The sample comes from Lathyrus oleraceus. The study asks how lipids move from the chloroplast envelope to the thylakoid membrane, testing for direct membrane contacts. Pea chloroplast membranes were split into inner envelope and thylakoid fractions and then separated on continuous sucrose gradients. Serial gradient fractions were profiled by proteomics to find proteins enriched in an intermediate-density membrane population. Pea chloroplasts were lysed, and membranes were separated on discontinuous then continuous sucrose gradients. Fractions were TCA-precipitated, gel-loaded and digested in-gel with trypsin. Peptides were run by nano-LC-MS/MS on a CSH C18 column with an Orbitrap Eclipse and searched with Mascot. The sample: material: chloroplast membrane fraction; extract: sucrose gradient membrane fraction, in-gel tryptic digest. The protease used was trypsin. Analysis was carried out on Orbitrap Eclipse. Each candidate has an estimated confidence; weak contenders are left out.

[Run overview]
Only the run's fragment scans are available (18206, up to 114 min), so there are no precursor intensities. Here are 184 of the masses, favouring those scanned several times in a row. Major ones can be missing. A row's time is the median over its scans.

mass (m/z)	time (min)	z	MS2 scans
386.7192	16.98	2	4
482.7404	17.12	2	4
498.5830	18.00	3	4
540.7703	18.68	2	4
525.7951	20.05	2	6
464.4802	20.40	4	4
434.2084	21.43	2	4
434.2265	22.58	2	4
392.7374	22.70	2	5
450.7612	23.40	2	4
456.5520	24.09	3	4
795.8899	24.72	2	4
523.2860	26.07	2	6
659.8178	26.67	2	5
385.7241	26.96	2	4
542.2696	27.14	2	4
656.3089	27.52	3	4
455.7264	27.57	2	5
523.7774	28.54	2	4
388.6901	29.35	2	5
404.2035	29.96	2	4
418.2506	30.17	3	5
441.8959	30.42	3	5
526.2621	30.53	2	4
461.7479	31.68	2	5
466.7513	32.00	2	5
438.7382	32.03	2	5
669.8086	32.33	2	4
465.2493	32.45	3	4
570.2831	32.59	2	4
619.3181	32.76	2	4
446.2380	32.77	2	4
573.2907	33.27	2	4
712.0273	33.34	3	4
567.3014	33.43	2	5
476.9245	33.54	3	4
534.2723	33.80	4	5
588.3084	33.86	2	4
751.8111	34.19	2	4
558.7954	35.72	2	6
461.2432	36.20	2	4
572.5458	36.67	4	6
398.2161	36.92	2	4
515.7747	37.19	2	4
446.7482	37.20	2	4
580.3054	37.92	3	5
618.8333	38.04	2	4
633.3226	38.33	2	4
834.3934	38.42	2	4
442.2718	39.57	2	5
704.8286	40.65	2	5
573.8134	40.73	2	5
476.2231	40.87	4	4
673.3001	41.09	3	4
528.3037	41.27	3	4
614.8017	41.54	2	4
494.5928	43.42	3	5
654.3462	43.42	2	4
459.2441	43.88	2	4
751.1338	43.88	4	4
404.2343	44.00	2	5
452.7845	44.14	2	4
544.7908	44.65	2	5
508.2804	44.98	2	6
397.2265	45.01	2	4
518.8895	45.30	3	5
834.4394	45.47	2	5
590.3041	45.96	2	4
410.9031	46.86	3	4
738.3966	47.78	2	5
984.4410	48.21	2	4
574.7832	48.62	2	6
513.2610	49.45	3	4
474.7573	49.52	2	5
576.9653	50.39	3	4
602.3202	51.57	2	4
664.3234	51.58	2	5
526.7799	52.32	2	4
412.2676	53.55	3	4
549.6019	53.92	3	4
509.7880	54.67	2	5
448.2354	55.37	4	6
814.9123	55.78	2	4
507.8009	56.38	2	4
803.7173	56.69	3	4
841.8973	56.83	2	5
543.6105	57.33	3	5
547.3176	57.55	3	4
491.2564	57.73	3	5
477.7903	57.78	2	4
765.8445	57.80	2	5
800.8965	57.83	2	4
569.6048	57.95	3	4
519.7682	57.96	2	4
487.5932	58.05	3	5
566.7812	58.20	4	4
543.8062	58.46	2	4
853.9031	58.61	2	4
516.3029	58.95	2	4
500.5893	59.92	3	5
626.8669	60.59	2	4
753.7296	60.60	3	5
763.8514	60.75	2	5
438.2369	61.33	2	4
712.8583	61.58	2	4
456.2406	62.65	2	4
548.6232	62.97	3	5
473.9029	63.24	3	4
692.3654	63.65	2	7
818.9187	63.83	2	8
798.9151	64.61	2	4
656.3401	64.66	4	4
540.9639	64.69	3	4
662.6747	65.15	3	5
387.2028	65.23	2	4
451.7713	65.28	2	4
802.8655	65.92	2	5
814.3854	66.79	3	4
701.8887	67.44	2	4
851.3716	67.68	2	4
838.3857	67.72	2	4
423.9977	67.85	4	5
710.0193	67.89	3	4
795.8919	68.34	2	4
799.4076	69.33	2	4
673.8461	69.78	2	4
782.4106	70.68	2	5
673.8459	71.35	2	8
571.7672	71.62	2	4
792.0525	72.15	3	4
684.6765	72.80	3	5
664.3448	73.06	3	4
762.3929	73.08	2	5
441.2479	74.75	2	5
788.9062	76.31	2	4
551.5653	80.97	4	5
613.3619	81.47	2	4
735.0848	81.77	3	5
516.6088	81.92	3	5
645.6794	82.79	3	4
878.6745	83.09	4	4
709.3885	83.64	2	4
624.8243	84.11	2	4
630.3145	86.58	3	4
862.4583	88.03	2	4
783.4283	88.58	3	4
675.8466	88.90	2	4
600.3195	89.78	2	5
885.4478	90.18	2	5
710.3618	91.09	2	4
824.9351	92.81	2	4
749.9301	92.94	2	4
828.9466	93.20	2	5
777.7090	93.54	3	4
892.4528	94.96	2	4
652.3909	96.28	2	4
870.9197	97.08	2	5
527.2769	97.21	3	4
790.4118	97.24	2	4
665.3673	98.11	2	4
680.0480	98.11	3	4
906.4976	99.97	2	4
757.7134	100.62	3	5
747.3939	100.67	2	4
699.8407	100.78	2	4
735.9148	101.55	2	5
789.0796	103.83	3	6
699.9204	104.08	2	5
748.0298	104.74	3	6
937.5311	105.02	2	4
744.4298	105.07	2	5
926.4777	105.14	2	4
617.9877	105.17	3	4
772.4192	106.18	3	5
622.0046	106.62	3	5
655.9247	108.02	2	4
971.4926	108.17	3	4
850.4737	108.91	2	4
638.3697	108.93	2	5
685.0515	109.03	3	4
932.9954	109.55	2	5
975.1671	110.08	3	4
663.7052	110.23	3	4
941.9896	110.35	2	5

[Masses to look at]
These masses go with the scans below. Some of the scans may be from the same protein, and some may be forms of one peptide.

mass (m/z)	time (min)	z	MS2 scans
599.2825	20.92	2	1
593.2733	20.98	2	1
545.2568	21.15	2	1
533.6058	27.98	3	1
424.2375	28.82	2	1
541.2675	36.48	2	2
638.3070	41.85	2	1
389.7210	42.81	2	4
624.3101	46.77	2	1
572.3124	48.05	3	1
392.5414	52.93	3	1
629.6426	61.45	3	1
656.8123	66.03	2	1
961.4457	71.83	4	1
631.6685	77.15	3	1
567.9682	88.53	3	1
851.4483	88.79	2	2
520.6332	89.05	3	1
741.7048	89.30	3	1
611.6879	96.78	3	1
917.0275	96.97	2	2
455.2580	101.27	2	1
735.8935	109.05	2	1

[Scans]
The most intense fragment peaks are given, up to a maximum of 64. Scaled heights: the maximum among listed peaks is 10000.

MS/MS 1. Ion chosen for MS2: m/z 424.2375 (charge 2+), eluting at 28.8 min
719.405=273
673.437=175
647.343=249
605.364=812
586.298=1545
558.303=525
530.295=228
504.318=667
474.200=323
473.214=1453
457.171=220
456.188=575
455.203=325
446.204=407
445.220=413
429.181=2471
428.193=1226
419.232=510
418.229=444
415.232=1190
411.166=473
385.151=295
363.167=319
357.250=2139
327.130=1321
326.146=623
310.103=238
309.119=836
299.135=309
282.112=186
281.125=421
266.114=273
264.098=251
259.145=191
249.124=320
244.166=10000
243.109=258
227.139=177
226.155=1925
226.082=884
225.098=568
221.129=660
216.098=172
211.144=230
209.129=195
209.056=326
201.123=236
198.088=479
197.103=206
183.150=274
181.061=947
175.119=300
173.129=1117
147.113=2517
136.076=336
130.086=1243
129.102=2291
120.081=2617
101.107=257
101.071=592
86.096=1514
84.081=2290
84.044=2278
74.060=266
Matched peaks: 147.113 y1 +K; 244.166 y2 +P; 357.250 y3 +L; 504.318 y4 +F; 605.364 y5 +T; 719.405 y6 +N; 243.109 b2 +QN; 129.102 y1-18; 130.086 y1-17; 226.155 y2-18; 227.139 y2-17; 225.098 b2-18; 226.082 b2-17; 326.146 b3-18; 327.130 b3-17; 473.214 b4-18; 474.200 b4-17; 586.298 b5-18; 101.071 a1; 415.232 prec-18^2; 183.150 LP-28 internal; 198.088 NT-18 internal; 211.144 LP internal; 216.098 NT internal; 221.129 TF-28 internal; 249.124 TF internal; 363.167 NTF internal; 74.060 Imm-T; 84.044 Imm-Q-17; 84.081 Imm-K-17; 86.096 Imm-L/I; 101.107 Imm-K; 120.081 Imm-F
Likeliest peptide: QNTFLPK
Probability: 99%

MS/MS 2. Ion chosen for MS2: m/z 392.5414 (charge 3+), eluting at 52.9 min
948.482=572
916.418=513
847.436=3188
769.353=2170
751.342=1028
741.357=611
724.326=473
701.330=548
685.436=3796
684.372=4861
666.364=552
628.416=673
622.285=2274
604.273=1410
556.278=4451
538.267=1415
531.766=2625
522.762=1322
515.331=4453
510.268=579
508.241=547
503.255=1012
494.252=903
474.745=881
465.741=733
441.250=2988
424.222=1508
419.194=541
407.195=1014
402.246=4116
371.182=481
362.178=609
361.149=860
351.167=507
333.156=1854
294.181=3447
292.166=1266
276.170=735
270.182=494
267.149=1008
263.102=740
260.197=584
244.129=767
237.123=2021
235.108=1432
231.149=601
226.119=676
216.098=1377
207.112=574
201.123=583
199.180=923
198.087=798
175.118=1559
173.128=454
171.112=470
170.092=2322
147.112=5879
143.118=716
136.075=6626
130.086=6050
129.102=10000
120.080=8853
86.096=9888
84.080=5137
Matched peaks: 147.112 y1 +K; 294.181 y2 +F; 441.250 y3 +F; 556.278 y4 +D; 684.372 y5 +K; 847.436 y6 +Y; 424.222 y6^2; 948.482 y7 +T; 474.745 y7^2; 503.255 y8^2 +G; 531.766 y9^2 +G; 171.112 b2 +IG; 129.102 y1-18; 130.086 y1-17; 276.170 y2-18; 538.267 y4-18; 666.364 y5-18; 465.741 y7-18^2; 494.252 y8-18^2; 522.762 y9-18^2; 143.118 a2; 198.087 GGT-18 internal; 216.098 GGT internal; 235.108 DF-28 internal; 244.129 KD internal; 263.102 DF internal; 292.166 YK internal; 407.195 YKD internal; 508.241 TYKD internal; 84.080 Imm-K-17; 86.096 Imm-L/I; 120.080 Imm-F; 136.075 Imm-Y
Likeliest peptide: IGGTYKDFFK
Probability: 99%

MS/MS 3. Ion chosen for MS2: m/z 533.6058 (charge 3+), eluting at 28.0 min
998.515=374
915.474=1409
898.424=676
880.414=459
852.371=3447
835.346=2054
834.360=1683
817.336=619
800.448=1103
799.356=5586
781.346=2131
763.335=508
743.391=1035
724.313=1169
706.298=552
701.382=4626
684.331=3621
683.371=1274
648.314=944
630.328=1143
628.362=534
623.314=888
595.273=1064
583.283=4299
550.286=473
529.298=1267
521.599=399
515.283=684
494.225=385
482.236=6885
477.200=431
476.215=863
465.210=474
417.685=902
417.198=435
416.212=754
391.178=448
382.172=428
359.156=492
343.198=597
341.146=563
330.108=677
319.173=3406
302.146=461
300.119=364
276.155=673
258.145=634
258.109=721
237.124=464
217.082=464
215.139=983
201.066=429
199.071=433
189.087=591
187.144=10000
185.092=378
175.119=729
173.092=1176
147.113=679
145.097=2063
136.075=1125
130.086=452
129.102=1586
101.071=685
Matched peaks: 175.119 y1 +R; 319.173 y3 +GS; 482.236 y4 +Y; 583.283 y5 +T; 684.331 y6 +T; 799.356 y7 +D; 898.424 y8 +V; 173.092 b2 +TA; 529.298 b5 +IKD; 701.382 b7 +TA; 800.448 b8 +V; 915.474 b9 +D; 302.146 y3-17; 465.210 y4-17; 781.346 y7-18; 391.178 y7-18^2; 880.414 y8-18; 648.314 y12-18^2; 683.371 b7-18; 998.515 b10-18; 550.286 b11-18^2; 145.097 a2; 189.087 DT-28 internal; 199.071 DT-18 internal; 217.082 DT internal; 416.212 KDTA internal; 417.198 VDTT internal; 136.075 Imm-Y
Likeliest peptide: TAIKDTAVDTTYGSR
Probability: 99%

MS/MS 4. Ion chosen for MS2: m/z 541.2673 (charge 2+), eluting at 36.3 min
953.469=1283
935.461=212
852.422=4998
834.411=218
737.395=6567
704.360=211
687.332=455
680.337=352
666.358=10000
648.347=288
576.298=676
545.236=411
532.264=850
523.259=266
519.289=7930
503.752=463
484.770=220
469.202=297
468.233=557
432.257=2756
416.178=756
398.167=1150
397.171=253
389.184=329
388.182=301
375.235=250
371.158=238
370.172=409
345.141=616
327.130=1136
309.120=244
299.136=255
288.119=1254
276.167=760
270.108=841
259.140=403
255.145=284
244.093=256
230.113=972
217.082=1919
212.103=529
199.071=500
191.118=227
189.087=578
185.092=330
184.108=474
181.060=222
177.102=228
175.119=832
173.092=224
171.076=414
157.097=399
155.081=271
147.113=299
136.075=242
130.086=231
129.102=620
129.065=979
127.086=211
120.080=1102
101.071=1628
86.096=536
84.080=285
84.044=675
Matched peaks: 175.119 y1 +R; 276.167 y2 +T; 375.235 y3 +V; 432.257 y4 +G; 519.289 y5 +S; 666.358 y6 +F; 737.395 y7 +A; 852.422 y8 +D; 953.469 y9 +T; 129.065 b2 +GA; 230.113 b3 +T; 345.141 b4 +D; 416.178 b5 +A; 259.140 y2-17; 648.347 y6-18; 834.411 y8-18; 935.461 y9-18; 468.233 y9-18^2; 503.752 y10-18^2; 212.103 b3-18; 327.130 b4-18; 398.167 b5-18; 545.236 b6-18; 101.071 a2; 388.182 a5; 532.264 prec-18^2; 129.102 GV-28 internal; 155.081 AT-18 internal; 157.097 GV internal; 173.092 AT internal; 189.087 TD-28 internal; 199.071 TD-18 internal; 217.082 TD internal; 270.108 ATD-18 internal; 288.119 ATD internal; 120.080 Imm-F
Likeliest peptide: GATDAFSGVTR
Probability: 99%

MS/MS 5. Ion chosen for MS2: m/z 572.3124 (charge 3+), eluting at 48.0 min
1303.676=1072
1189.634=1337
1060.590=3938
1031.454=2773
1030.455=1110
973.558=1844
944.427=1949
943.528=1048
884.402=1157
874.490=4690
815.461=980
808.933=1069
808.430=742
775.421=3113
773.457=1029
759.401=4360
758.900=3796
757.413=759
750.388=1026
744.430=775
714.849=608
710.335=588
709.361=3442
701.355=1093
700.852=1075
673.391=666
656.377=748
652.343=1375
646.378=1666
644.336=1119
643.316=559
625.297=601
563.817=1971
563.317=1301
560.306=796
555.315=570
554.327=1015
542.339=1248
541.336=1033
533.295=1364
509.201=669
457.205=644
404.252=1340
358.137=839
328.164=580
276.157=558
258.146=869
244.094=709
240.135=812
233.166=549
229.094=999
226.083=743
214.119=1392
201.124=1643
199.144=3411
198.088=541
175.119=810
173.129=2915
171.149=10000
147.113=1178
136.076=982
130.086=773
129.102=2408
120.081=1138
Matched peaks: 147.113 y1 +K; 276.157 y2 +E; 404.252 y3 +K; 533.295 y4 +E; 646.378 y5 +L; 775.421 y6 +E; 874.490 y7 +V; 973.558 y8 +V; 1060.590 y9 +S; 1189.634 y10 +E; 1303.676 y11 +N; 652.343 y11^2; 709.361 y12^2 +N; 758.900 y13^2 +V; 808.430 y14^2 +V; 199.144 b2 +VV; 129.102 y1-18; 130.086 y1-17; 258.146 y2-18; 757.413 y6-18; 700.852 y12-17^2; 750.388 y13-17^2; 171.149 a2; 214.119 VN internal; 226.083 NE-18 internal; 229.094 NN internal; 244.094 NE internal; 328.164 VNN internal; 358.137 NNE internal; 457.205 VNNE internal; 701.355 y12-17^2 M+1; 759.401 y13^2 M+1; 808.933 y14^2 M+1
Likeliest peptide: VVVNNESVVELEKEK
Probability: 99%

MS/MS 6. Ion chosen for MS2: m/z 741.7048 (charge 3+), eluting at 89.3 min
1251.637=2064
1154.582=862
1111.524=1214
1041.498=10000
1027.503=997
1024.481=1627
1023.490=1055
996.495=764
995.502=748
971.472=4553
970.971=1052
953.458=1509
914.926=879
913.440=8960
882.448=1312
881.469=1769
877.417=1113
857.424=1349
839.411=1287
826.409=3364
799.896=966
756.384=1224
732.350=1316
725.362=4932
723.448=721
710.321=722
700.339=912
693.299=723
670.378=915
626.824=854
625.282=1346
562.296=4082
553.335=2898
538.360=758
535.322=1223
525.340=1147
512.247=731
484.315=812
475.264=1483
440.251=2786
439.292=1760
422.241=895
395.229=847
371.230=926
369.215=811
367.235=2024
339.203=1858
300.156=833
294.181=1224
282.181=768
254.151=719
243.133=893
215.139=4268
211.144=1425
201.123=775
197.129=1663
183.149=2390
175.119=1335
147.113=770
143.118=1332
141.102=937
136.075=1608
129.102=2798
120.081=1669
Matched peaks: none made
Likeliest peptide: not identified

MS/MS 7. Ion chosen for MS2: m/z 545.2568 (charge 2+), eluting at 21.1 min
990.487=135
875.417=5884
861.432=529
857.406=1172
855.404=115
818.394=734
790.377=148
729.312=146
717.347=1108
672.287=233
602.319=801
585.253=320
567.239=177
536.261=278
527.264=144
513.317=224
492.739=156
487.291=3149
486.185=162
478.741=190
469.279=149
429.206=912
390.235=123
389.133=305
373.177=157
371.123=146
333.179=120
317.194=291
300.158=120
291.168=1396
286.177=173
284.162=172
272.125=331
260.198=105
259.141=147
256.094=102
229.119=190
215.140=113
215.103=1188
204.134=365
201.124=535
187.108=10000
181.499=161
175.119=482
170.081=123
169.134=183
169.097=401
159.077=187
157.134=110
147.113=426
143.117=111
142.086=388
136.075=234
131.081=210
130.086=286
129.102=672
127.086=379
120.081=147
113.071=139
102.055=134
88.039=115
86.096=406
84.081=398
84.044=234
Matched peaks: 147.113 y1 +K; 204.134 y2 +G; 291.168 y3 +S; 390.235 y4 +V; 487.291 y5 +P; 602.319 y6 +D; 717.347 y7 +D; 818.394 y8 +T; 875.417 y9 +G; 215.103 b2 +DV; 272.125 b3 +G; 373.177 b4 +T; 129.102 y1-18; 130.086 y1-17; 469.279 y5-18; 857.406 y9-18; 429.206 y9-18^2; 478.741 y10-18^2; 88.039 a1; 187.108 a2; 536.261 prec-18^2; 131.081 GT-28 internal; 159.077 GT internal; 284.162 PVS internal; 389.133 GTDD internal; 84.081 Imm-K-17
Likeliest peptide: DVGTDDPVSGK
Probability: 99%

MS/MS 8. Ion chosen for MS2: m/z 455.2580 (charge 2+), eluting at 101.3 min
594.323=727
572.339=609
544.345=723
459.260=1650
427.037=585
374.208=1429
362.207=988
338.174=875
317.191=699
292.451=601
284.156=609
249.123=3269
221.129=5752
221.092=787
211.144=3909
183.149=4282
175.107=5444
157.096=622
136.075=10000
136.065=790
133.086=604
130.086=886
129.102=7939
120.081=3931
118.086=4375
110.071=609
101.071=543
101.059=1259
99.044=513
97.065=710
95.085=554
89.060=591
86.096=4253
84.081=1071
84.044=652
Matched peaks: 118.086 y1 +V; 175.107 y2 +G; 338.174 y3 +Y; 249.123 b2 +TF; 362.207 b3 +L; 459.260 b4 +P; 572.339 b5 +L; 157.096 y2-18; 221.129 a2; 544.345 a5; 183.149 LP-28 internal; 211.144 LP internal; 221.092 YG internal; 374.208 PLY internal; 86.096 Imm-L/I; 120.081 Imm-F; 136.075 Imm-Y
Likeliest peptide: TFLPLYGV
Probability: 99%

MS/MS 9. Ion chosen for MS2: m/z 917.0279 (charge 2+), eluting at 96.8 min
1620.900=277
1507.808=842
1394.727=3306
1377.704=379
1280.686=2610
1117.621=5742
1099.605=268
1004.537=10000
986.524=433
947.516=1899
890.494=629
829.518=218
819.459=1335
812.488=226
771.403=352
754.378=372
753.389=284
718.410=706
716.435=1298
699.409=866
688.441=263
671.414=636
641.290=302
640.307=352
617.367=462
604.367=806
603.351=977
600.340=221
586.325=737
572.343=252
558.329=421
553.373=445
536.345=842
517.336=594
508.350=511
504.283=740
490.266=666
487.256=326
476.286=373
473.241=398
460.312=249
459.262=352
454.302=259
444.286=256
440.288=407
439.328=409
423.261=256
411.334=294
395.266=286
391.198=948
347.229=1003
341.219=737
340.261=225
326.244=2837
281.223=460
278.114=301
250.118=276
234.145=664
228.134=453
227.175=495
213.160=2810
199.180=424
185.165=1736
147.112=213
Matched peaks: 147.112 y1 +K; 234.145 y2 +S; 347.229 y3 +L; 460.312 y4 +I; 517.336 y5 +G; 604.367 y6 +S; 718.410 y7 +N; 819.459 y8 +T; 890.494 y9 +A; 947.516 y10 +G; 1004.537 y11 +G; 1117.621 y12 +I; 1280.686 y13 +Y; 1394.727 y14 +N; 1507.808 y15 +L; 1620.900 y16 +L; 213.160 b2 +VL; 326.244 b3 +L; 439.328 b4 +L; 553.373 b5 +N; 716.435 b6 +Y; 829.518 b7 +I; 986.524 y11-18; 1099.605 y12-18; 1377.704 y14-17; 536.345 b5-17; 699.409 b6-17; 812.488 b7-17; 185.165 a2; 411.334 a4; 688.441 a6; 199.180 LL-28 internal; 227.175 LL internal; 228.134 LN internal; 250.118 NY-28 internal; 278.114 NY internal; 340.261 LLL internal; 341.219 LLN internal; 391.198 LNY internal; 454.302 LLLN internal; 504.283 LLNY internal
Likeliest peptide: VLLLNYIGGATNSGILSK
Probability: 99%

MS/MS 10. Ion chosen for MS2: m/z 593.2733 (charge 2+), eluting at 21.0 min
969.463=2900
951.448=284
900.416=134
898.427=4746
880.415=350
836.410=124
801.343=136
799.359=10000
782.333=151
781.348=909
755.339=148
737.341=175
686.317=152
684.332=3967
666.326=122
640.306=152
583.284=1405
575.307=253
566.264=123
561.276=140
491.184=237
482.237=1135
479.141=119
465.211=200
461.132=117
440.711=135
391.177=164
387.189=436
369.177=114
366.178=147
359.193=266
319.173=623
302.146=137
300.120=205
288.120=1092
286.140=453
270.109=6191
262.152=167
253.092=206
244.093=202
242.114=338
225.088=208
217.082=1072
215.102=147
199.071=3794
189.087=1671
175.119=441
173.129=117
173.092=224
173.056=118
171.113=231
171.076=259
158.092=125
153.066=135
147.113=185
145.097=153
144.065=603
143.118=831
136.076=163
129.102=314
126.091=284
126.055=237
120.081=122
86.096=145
Compared with scan 3, the neutral mass is about 413.26 Da lighter. Shared peaks include scan 3's y1, y3, y4, y5, y6, y7 and y8. Moved by the same mass: that scan's b7 to 288.120 (b3 here), b8 to 387.189 (b4 here).
Matched peaks: 175.119 y1 +R; 262.152 y2 +S; 319.173 y3 +G; 482.237 y4 +Y; 583.284 y5 +T; 684.332 y6 +T; 799.359 y7 +D; 898.427 y8 +V; 969.463 y9 +A; 217.082 b2 +DT; 288.120 b3 +A; 387.189 b4 +V; 158.092 y1-17; 302.146 y3-17; 465.211 y4-17; 666.326 y6-18; 781.348 y7-18; 782.333 y7-17; 391.177 y7-18^2; 880.415 y8-18; 440.711 y8-18^2; 951.448 y9-18; 199.071 b2-18; 270.109 b3-18; 369.177 b4-18; 189.087 a2; 359.193 a4; 143.118 AV-28 internal; 145.097 TA-28 internal; 171.113 AV internal; 173.092 TA internal; 215.102 VD internal; 286.140 AVD internal; 136.076 Imm-Y
Likeliest peptide: DTAVDTTYGSR
Probability: 99%

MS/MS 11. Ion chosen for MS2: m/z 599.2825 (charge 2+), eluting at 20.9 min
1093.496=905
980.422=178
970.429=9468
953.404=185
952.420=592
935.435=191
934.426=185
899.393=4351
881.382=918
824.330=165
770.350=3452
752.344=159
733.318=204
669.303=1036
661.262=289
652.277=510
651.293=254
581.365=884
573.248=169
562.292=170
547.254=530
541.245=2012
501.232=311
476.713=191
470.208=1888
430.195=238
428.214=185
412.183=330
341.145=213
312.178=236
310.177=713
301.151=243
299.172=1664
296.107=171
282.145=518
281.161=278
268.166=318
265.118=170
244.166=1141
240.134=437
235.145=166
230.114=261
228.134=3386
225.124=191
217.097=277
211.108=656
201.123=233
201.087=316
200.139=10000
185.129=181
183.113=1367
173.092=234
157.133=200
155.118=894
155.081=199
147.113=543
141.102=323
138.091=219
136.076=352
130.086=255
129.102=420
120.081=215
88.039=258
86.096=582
Matched peaks: 147.113 y1 +K; 310.177 y2 +Y; 470.208 y3 +C(cam); 541.245 y4 +A; 669.303 y5 +Q; 770.350 y6 +T; 899.393 y7 +E; 970.429 y8 +A; 228.134 b2 +NL; 299.172 b3 +A; 428.214 b4 +E; 129.102 y1-18; 130.086 y1-17; 652.277 y5-17; 752.344 y6-18; 881.382 y7-18; 952.420 y8-18; 953.404 y8-17; 476.713 y8-18^2; 211.108 b2-17; 281.161 b3-18; 282.145 b3-17; 200.139 a2; 157.133 LA-28 internal; 173.092 AE-28 internal; 185.129 LA internal; 201.087 AE internal; 230.114 TQ internal; 301.151 TQA internal; 430.195 AETQ internal; 86.096 Imm-L/I; 136.076 Imm-Y
Likeliest peptide: NLAETQAC(cam)YK
Probability: 99%

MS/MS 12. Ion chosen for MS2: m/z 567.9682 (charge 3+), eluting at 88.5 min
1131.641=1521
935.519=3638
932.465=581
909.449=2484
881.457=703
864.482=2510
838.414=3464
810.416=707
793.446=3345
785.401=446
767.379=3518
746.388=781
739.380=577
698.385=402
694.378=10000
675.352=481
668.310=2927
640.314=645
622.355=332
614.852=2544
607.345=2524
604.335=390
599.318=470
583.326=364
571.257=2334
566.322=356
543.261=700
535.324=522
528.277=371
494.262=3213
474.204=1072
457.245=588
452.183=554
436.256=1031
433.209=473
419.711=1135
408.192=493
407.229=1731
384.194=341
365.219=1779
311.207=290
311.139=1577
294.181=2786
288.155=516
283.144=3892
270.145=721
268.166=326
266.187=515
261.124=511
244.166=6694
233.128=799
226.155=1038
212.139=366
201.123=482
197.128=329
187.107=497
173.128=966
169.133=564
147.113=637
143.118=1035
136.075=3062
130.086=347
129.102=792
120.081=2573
Matched peaks: 147.113 y1 +K; 244.166 y2 +P; 407.229 y3 +Y; 494.262 y4 +S; 607.345 y5 +I; 694.378 y6 +S; 793.446 y7 +V; 864.482 y8 +A; 935.519 y9 +A; 1131.641 y11 +PV; 566.322 y11^2; 614.852 y12^2 +P; 311.139 b2 +FY; 474.204 b3 +Y; 571.257 b4 +P; 668.310 b5 +P; 767.379 b6 +V; 838.414 b7 +A; 909.449 b8 +A; 129.102 y1-18; 130.086 y1-17; 226.155 y2-18; 283.144 a2; 543.261 a4; 640.314 a5; 739.380 a6; 810.416 a7; 881.457 a8; 169.133 PV-28 internal; 173.128 SI-28 internal; 187.107 VS internal; 197.128 PV internal; 201.123 SI internal; 233.128 YP-28 internal; 261.124 YP internal; 268.166 PVA internal; 270.145 SIS-18 internal; 288.155 SIS internal; 294.181 PPV internal; 365.219 PPVA internal; 436.256 PPVAA internal; 457.245 YPPV internal; 535.324 PPVAAV internal; 120.081 Imm-F; 136.075 Imm-Y
Likeliest peptide: FYYPPVAAVSISYPK
Probability: 99%

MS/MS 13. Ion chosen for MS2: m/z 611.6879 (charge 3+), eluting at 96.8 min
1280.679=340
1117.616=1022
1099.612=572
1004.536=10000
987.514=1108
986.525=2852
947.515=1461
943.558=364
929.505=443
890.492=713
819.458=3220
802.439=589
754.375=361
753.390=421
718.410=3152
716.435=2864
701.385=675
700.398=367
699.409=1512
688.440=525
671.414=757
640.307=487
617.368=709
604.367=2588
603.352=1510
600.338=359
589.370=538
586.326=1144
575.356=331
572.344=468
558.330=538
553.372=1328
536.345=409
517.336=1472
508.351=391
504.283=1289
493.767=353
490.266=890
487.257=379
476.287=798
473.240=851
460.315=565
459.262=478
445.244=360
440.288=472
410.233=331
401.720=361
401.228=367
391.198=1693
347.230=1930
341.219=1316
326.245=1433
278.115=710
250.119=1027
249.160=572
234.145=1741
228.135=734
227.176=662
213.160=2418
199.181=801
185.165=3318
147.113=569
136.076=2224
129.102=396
The same neutral mass as scan 9, in a different charge state and at about the same time. Recurring here: scan 9's y6, y7, y8, y9, y10, y11, y12 and y13.
Matched peaks: 147.113 y1 +K; 234.145 y2 +S; 347.230 y3 +L; 460.315 y4 +I; 517.336 y5 +G; 604.367 y6 +S; 718.410 y7 +N; 819.458 y8 +T; 410.233 y8^2; 890.492 y9 +A; 947.515 y10 +G; 1004.536 y11 +G; 1117.616 y12 +I; 1280.679 y13 +Y; 213.160 b2 +VL; 326.245 b3 +L; 553.372 b5 +LN; 716.435 b6 +Y; 943.558 b9 +IGG; 129.102 y1-18; 700.398 y7-18; 701.385 y7-17; 802.439 y8-17; 401.228 y8-18^2; 401.720 y8-17^2; 929.505 y10-18; 986.525 y11-18; 987.514 y11-17; 493.767 y11-18^2; 1099.612 y12-18; 536.345 b5-17; 699.409 b6-17; 185.165 a2; 688.440 a6; 199.181 LL-28 internal; 227.176 LL internal; 228.135 LN internal; 250.119 NY-28 internal; 278.115 NY internal; 341.219 LLN internal; 391.198 LNY internal; 504.283 LLNY internal; 136.076 Imm-Y
Likeliest peptide: VLLLNYIGGATNSGILSK
Probability: 99%

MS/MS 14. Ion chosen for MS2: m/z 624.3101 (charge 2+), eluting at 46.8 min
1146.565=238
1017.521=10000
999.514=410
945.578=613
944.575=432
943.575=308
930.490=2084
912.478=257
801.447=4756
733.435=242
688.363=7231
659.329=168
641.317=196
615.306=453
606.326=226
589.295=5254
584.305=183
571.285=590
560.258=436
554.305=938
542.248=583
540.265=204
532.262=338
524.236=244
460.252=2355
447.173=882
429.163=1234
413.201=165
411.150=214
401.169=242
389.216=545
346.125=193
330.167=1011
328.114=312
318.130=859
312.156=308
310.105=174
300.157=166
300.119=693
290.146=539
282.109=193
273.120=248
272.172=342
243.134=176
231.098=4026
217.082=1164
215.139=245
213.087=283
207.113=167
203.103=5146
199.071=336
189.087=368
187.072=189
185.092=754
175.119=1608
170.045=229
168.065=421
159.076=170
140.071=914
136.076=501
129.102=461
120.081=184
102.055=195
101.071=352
Matched peaks: 175.119 y1 +R; 290.146 y2 +D; 389.216 y3 +V; 460.252 y4 +A; 589.295 y5 +E; 688.363 y6 +V; 801.447 y7 +L; 930.490 y8 +E; 1017.521 y9 +S; 1146.565 y10 +E; 231.098 b2 +TE; 318.130 b3 +S; 447.173 b4 +E; 560.258 b5 +L; 659.329 b6 +V; 273.120 y2-17; 571.285 y5-18; 912.478 y8-18; 999.514 y9-18; 213.087 b2-18; 300.119 b3-18; 429.163 b4-18; 542.248 b5-18; 641.317 b6-18; 203.103 a2; 532.262 a5; 615.306 prec-18^2; 189.087 ES-28 internal; 199.071 ES-18 internal; 215.139 EL-28 internal; 217.082 ES internal; 243.134 EL internal; 300.157 VEA internal; 312.156 SEL-18 internal; 328.114 ESE-18 internal; 330.167 SEL internal; 346.125 ESE internal; 102.055 Imm-E
Likeliest peptide: TESELVEAVDR
Probability: 99%

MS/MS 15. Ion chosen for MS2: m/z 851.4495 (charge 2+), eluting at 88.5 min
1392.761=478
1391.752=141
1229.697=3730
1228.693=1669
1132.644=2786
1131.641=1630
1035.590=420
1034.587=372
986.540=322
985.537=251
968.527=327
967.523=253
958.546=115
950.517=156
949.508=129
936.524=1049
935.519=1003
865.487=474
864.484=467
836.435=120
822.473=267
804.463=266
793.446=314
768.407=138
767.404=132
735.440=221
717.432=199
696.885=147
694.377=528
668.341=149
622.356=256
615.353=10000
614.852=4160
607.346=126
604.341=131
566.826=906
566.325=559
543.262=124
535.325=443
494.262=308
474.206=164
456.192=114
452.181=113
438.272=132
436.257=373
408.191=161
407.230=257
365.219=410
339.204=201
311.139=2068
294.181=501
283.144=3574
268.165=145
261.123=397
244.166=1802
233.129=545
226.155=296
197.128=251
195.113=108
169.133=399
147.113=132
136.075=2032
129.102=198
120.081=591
Same neutral mass as scan 12, at another charge and at about the same time. The peaks in common include scan 12's y5, y6, y7, y8, y9, y11, y11^2 and y12^2.
Matched peaks: 147.113 y1 +K; 244.166 y2 +P; 407.230 y3 +Y; 494.262 y4 +S; 607.346 y5 +I; 694.377 y6 +S; 793.446 y7 +V; 864.484 y8 +A; 935.519 y9 +A; 1034.587 y10 +V; 1131.641 y11 +P; 566.325 y11^2; 1228.693 y12 +P; 614.852 y12^2; 1391.752 y13 +Y; 311.139 b2 +FY; 474.206 b3 +Y; 129.102 y1-18; 226.155 y2-18; 456.192 b3-18; 283.144 a2; 169.133 PV-28 internal; 195.113 PP internal; 197.128 PV internal; 233.129 YP-28 internal; 261.123 YP internal; 268.165 PVA internal; 294.181 PPV internal; 339.204 PVAA internal; 365.219 PPVA internal; 436.257 PPVAA internal; 438.272 PVAAV internal; 535.325 PPVAAV internal; 120.081 Imm-F; 136.075 Imm-Y; 865.487 y8 M+1; 936.524 y9 M+1; 1035.590 y10 M+1
Likeliest peptide: FYYPPVAAVSISYPK
Probability: 99%

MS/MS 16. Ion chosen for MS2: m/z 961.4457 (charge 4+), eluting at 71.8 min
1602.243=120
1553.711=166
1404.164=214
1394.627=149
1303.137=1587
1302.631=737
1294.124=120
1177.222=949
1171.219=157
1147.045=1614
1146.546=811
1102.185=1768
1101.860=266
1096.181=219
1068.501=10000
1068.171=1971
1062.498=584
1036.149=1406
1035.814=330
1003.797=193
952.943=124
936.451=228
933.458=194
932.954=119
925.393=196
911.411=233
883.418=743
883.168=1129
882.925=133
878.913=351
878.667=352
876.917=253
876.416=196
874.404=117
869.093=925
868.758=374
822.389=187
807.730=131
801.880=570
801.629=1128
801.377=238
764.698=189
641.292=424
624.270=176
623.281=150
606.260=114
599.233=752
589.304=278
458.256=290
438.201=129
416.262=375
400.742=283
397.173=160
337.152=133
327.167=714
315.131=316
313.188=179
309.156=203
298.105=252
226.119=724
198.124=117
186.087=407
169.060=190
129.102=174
Matched peaks: 416.262 y3 +QLR; 400.742 y6^2 +RID; 458.256 y7^2 +D; 589.304 y9^2 +FD; 876.416 y15^2; 932.954 y16^2 +I; 1146.546 y20^2; 764.698 y20^3; 1302.631 y23^2 +PSK; 868.758 y23^3; 1035.814 y28^3; 1068.171 y29^3 +P; 1101.860 y30^3 +T; 186.087 b2 +AN; 315.131 b3 +E; 641.292 b6 +PQT; 1294.124 y23-17^2; 169.060 b2-17; 298.105 b3-17; 623.281 b6-18; 624.270 b6-17; 309.156 PQT-18 internal; 313.188 PSK internal; 327.167 PQT internal; 397.173 PPSD internal; 599.233 PPSDSD internal; 869.093 y23^3 M+1; 876.917 y15^2 M+1; 933.458 y16^2 M+1; 1147.045 y20^2 M+1; 1303.137 y23^2 M+1
Likeliest peptide: ANEPQTPPSDSDPSKPNSEITATGEDFDDRIDQLR
Probability: 90%

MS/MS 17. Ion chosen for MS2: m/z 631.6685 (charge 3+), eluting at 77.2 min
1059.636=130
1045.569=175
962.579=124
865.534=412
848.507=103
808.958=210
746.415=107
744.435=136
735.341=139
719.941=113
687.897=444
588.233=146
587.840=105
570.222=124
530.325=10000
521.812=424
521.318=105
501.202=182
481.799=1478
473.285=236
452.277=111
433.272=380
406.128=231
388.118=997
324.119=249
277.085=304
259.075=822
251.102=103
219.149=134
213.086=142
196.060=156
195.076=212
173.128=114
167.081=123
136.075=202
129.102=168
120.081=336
Matched peaks: 865.534 y7; 433.272 y7^2; 962.579 y8 +P; 481.799 y8^2; 1059.636 y9 +P; 530.325 y9^2; 587.840 y10^2 +D; 687.897 y12^2 +SL; 744.435 y13^2 +L; 808.958 y14^2 +E; 277.085 b2 +EM(ox); 406.128 b3 +E; 848.507 y7-17; 473.285 y8-17^2; 521.812 y9-17^2; 213.086 b2-64; 259.075 b2-18; 388.118 b3-18; 501.202 b4-18; 588.233 b5-18
Likeliest peptide: EM(ox)ELSLDPPPLNLRPR
Probability: 90%

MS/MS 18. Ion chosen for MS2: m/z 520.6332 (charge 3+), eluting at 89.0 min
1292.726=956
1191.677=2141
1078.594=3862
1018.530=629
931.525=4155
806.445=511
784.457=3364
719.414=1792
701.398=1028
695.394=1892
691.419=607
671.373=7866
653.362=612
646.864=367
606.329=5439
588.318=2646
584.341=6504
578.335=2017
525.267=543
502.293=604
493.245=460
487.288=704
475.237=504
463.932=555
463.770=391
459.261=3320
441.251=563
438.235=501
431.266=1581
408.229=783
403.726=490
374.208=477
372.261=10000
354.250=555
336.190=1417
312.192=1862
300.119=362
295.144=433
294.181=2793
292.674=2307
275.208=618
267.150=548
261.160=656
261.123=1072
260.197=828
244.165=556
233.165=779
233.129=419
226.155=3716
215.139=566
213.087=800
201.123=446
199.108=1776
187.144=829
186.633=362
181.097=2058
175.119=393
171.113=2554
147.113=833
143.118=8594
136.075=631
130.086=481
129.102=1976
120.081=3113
Matched peaks: 147.113 y1 +K; 275.208 y2 +K; 372.261 y3 +P; 186.633 y3^2; 487.288 y4 +D; 584.341 y5 +P; 292.674 y5^2; 671.373 y6 +S; 336.190 y6^2; 784.457 y7 +I; 931.525 y8 +F; 1078.594 y9 +F; 1191.677 y10 +L; 1292.726 y11 +T; 646.864 y11^2; 695.394 y12^2 +P; 463.932 y12^3; 171.113 b2 +GL; 129.102 y1-18; 130.086 y1-17; 354.250 y3-18; 653.362 y6-18; 143.118 a2; 181.097 PT-18 internal; 187.144 TL-28 internal; 199.108 PT internal; 201.123 IS internal; 213.087 PD internal; 215.139 TL internal; 226.155 PK internal; 233.165 LF-28 internal; 261.160 LF internal; 267.150 FF-28 internal; 294.181 LPT-18 internal; 295.144 FF internal; 300.119 SPD internal; 312.192 LPT internal; 408.229 LFF internal; 438.235 PDPK internal; 459.261 PTLF internal; 606.329 PTLFF internal; 719.414 PTLFFI internal; 120.081 Imm-F
Likeliest peptide: GLPTLFFISPDPKK
Probability: 99%

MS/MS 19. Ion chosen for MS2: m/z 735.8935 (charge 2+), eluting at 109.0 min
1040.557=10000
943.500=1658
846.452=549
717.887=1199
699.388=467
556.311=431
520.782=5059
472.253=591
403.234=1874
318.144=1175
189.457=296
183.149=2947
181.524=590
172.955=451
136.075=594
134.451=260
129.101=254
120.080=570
Matched peaks: 699.388 y5; 846.452 y6 +F; 943.500 y7 +P; 472.253 y7^2; 1040.557 y8 +P; 520.782 y8^2; 318.144 b3 +YGP; 556.311 PPFLT internal; 120.080 Imm-F; 136.075 Imm-Y
Likeliest peptide: YGPIPPFLTYFR
Probability: 90%

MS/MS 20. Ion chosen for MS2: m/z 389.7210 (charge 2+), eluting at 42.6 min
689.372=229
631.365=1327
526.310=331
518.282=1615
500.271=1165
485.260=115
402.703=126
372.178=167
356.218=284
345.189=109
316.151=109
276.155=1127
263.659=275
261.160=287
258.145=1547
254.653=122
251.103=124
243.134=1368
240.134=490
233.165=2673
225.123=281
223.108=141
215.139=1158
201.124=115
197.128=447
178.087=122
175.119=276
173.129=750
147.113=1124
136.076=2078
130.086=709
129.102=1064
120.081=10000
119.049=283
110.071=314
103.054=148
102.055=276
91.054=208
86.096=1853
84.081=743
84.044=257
Matched peaks: none made
Likeliest peptide: no peptide assigned

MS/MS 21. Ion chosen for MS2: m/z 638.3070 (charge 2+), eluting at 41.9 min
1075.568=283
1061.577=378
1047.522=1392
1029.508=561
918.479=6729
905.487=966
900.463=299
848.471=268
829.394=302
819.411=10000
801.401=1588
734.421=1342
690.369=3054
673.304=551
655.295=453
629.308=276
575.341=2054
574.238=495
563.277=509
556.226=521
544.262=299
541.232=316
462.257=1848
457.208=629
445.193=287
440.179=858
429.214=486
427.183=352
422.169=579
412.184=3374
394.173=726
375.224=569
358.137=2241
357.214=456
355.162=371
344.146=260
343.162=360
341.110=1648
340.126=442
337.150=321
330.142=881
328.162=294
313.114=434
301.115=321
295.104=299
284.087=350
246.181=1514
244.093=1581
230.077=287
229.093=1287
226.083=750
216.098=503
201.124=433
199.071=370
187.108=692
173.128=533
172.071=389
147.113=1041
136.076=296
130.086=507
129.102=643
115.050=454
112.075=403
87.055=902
Matched peaks: 147.113 y1 +K; 246.181 y2 +V; 375.224 y3 +E; 462.257 y4 +S; 575.341 y5 +L; 690.369 y6 +D; 819.411 y7 +E; 918.479 y8 +V; 1047.522 y9 +E; 115.050 b2 +GG; 229.093 b3 +N; 358.137 b4 +E; 457.208 b5 +V; 129.102 y1-18; 130.086 y1-17; 357.214 y3-18; 801.401 y7-18; 900.463 y8-18; 1029.508 y9-18; 340.126 b4-18; 341.110 b4-17; 440.179 b5-17; 87.055 a2; 330.142 a4; 629.308 prec-18^2; 172.071 GN internal; 173.128 LS-28 internal; 201.124 LS internal; 216.098 NE-28 internal; 226.083 NE-18 internal; 244.093 NE internal; 301.115 GNE internal; 343.162 NEV internal; 344.146 VED internal; 445.193 EDLS internal
Likeliest peptide: GGNEVEDLSEVK
Probability: 99%

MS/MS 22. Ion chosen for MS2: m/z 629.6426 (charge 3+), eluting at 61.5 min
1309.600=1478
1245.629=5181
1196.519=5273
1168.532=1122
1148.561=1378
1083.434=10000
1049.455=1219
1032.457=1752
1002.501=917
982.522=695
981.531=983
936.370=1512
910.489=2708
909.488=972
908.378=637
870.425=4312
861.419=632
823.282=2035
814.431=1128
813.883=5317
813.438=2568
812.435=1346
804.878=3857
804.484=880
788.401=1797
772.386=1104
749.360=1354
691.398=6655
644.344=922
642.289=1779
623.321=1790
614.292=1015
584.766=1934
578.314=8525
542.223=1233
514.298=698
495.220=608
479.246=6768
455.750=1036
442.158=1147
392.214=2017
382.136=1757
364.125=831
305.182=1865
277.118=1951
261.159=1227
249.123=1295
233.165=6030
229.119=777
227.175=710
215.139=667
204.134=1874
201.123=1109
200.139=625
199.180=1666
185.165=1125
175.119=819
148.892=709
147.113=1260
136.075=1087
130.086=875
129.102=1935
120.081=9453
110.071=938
Matched peaks: 147.113 y1 +K; 204.134 y2 +G; 305.182 y3 +T; 392.214 y4 +S; 479.246 y5 +S; 578.314 y6 +V; 691.398 y7 +L; 804.484 y8 +I; 1245.629 y13; 623.321 y13^2; 749.360 y15^2 +DH; 813.883 y16^2 +E; 870.425 y17^2 +L; 261.159 b2 +FL; 642.289 b5 +EDH; 1083.434 b10; 542.223 b10^2; 1196.519 b11 +I; 1309.600 b12 +L; 129.102 y1-18; 130.086 y1-17; 804.878 y16-18^2; 861.419 y17-18^2; 233.165 a2; 614.292 a5; 1168.532 a11; 199.180 IL-28 internal; 201.123 DI-28 internal; 227.175 IL internal; 229.119 DI internal; 364.125 EDH-18 internal; 382.136 EDH internal; 442.158 PGGDD internal; 495.220 LEDH internal; 110.071 Imm-H; 120.081 Imm-F
Likeliest peptide: FLEDHPGGDDILVSSTGK
Probability: 99%

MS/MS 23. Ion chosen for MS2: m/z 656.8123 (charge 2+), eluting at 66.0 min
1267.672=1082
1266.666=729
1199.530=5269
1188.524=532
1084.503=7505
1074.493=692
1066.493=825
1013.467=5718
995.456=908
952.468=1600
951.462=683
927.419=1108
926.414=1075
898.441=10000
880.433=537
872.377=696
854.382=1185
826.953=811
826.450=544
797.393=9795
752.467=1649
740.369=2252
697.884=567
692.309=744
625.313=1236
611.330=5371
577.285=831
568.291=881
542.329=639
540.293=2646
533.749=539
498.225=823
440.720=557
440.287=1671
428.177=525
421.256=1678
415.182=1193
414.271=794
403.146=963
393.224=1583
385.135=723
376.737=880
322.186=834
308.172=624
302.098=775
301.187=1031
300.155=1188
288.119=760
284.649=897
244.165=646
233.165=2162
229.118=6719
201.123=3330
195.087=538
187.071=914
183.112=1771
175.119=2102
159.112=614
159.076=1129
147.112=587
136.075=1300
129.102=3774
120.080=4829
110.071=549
Matched peaks: 175.119 y1 +R; 322.186 y2 +F; 393.224 y3 +A; 540.293 y4 +F; 611.330 y5 +A; 740.369 y6 +E; 797.393 y7 +G; 898.441 y8 +T; 1013.467 y9 +D; 1084.503 y10 +A; 1199.530 y11 +D; 229.118 b2 +ID; 300.155 b3 +A; 415.182 b4 +D; 880.433 y8-18; 440.720 y8-18^2; 995.456 y9-18; 1066.493 y10-18; 533.749 y10-18^2; 201.123 a2; 159.076 TG internal; 187.071 DA internal; 288.119 ADT internal; 302.098 DAD internal; 403.146 DADT internal; 120.080 Imm-F
Likeliest peptide: IDADTGEAFAFR
Probability: 99%
Probably mixed in: HGLIM(ox)GC(cam)SVTGVKPASGDSPLQLGPK/4 at m/z 656.34, with 147.112 y1; 195.087 b2; 244.165 y2; 301.187 y3; 308.172 b3; 414.271 y4; 421.256 b4; 542.329 y5; 568.291 b5; 625.313 b6; 752.467 y7; 872.377 b8; 1266.666 y13

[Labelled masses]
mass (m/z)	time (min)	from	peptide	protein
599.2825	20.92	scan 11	NLAETQAC(cam)YK	Uncharacterized protein (A0A9D5AHJ7)
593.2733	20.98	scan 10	DTAVDTTYGSR	Uncharacterized protein (A0A9D4YID1)
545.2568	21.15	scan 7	DVGTDDPVSGK	Embryo defective 1703 (A0A9D4XNW4)
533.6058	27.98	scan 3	TAIKDTAVDTTYGSR	Uncharacterized protein (A0A9D4YID1)
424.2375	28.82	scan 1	QNTFLPK	Tic22-like family protein (A0A9D5BIU7)
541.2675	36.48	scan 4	GATDAFSGVTR	Uncharacterized protein (A0A9D4YID1)
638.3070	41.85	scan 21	GGNEVEDLSEVK	Embryo defective 1703 (A0A9D4XNW4)
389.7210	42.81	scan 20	unassigned	-
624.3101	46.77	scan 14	TESELVEAVDR	Protoporphyrinogen oxidase (A0A9D5A5Z7)
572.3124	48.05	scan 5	VVVNNESVVELEKEK	Embryo defective 1703 (A0A9D4XNW4)
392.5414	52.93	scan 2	IGGTYKDFFK	GATA-type transcription activator N-terminal domain-containing protein (A0A9D4WP18)
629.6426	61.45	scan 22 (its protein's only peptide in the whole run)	FLEDHPGGDDILVSSTGK	Cytochrome b5 heme-binding domain-containing protein (A0A9D4VWP6) (rests on one peptide)
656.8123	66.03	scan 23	IDADTGEAFAFR	nced4
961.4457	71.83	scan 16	ANEPQTPPSDSDPSKPNSEITATGEDFDDRIDQLR	Uncharacterized protein (A0A9D5AB61)
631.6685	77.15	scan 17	EM(ox)ELSLDPPPLNLRPR	PsbP domain-containing protein 7 (A0A9D4WB77)
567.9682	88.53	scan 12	FYYPPVAAVSISYPK	Protoporphyrinogen oxidase (A0A9D5A5Z7)
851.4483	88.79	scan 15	FYYPPVAAVSISYPK	Protoporphyrinogen oxidase (A0A9D5A5Z7)
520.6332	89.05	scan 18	GLPTLFFISPDPKK	Thioredoxin domain-containing protein (A0A9D4WYK3)
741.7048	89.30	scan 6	unassigned	-
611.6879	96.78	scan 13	VLLLNYIGGATNSGILSK	Protoporphyrinogen oxidase (A0A9D5A5Z7)
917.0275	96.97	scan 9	VLLLNYIGGATNSGILSK	Protoporphyrinogen oxidase (A0A9D5A5Z7)
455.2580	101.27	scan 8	TFLPLYGV	phosphatidate cytidylyltransferase (A0A9D4WU11)
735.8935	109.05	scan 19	YGPIPPFLTYFR	nced4

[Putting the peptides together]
- Scans 3, 4 and 10: 3 peptides of Uncharacterized protein (KIW84_025146, A0A9D4YID1). These scans cover residues 60-70 and 186-200 of its 297 residues.
- Scans 5, 7 and 21: 3 peptides of Embryo defective 1703 (KIW84_045466, A0A9D4XNW4). These scans cover residues 107-121, 185-196 and 394-404 of its 1341 residues.
- Scans 9, 12, 13, 14 and 15: 3 peptides of Protoporphyrinogen oxidase (KIW84_064321, A0A9D5A5Z7). These scans cover residues 368-382 and 429-457 of its 550 residues.
- Scans 19 and 23: 2 peptides of Nine-cis-epoxycarotenoid dioxygenase4 (nced4, Q8LP14). These scans cover residues 277-300 of its 574 residues.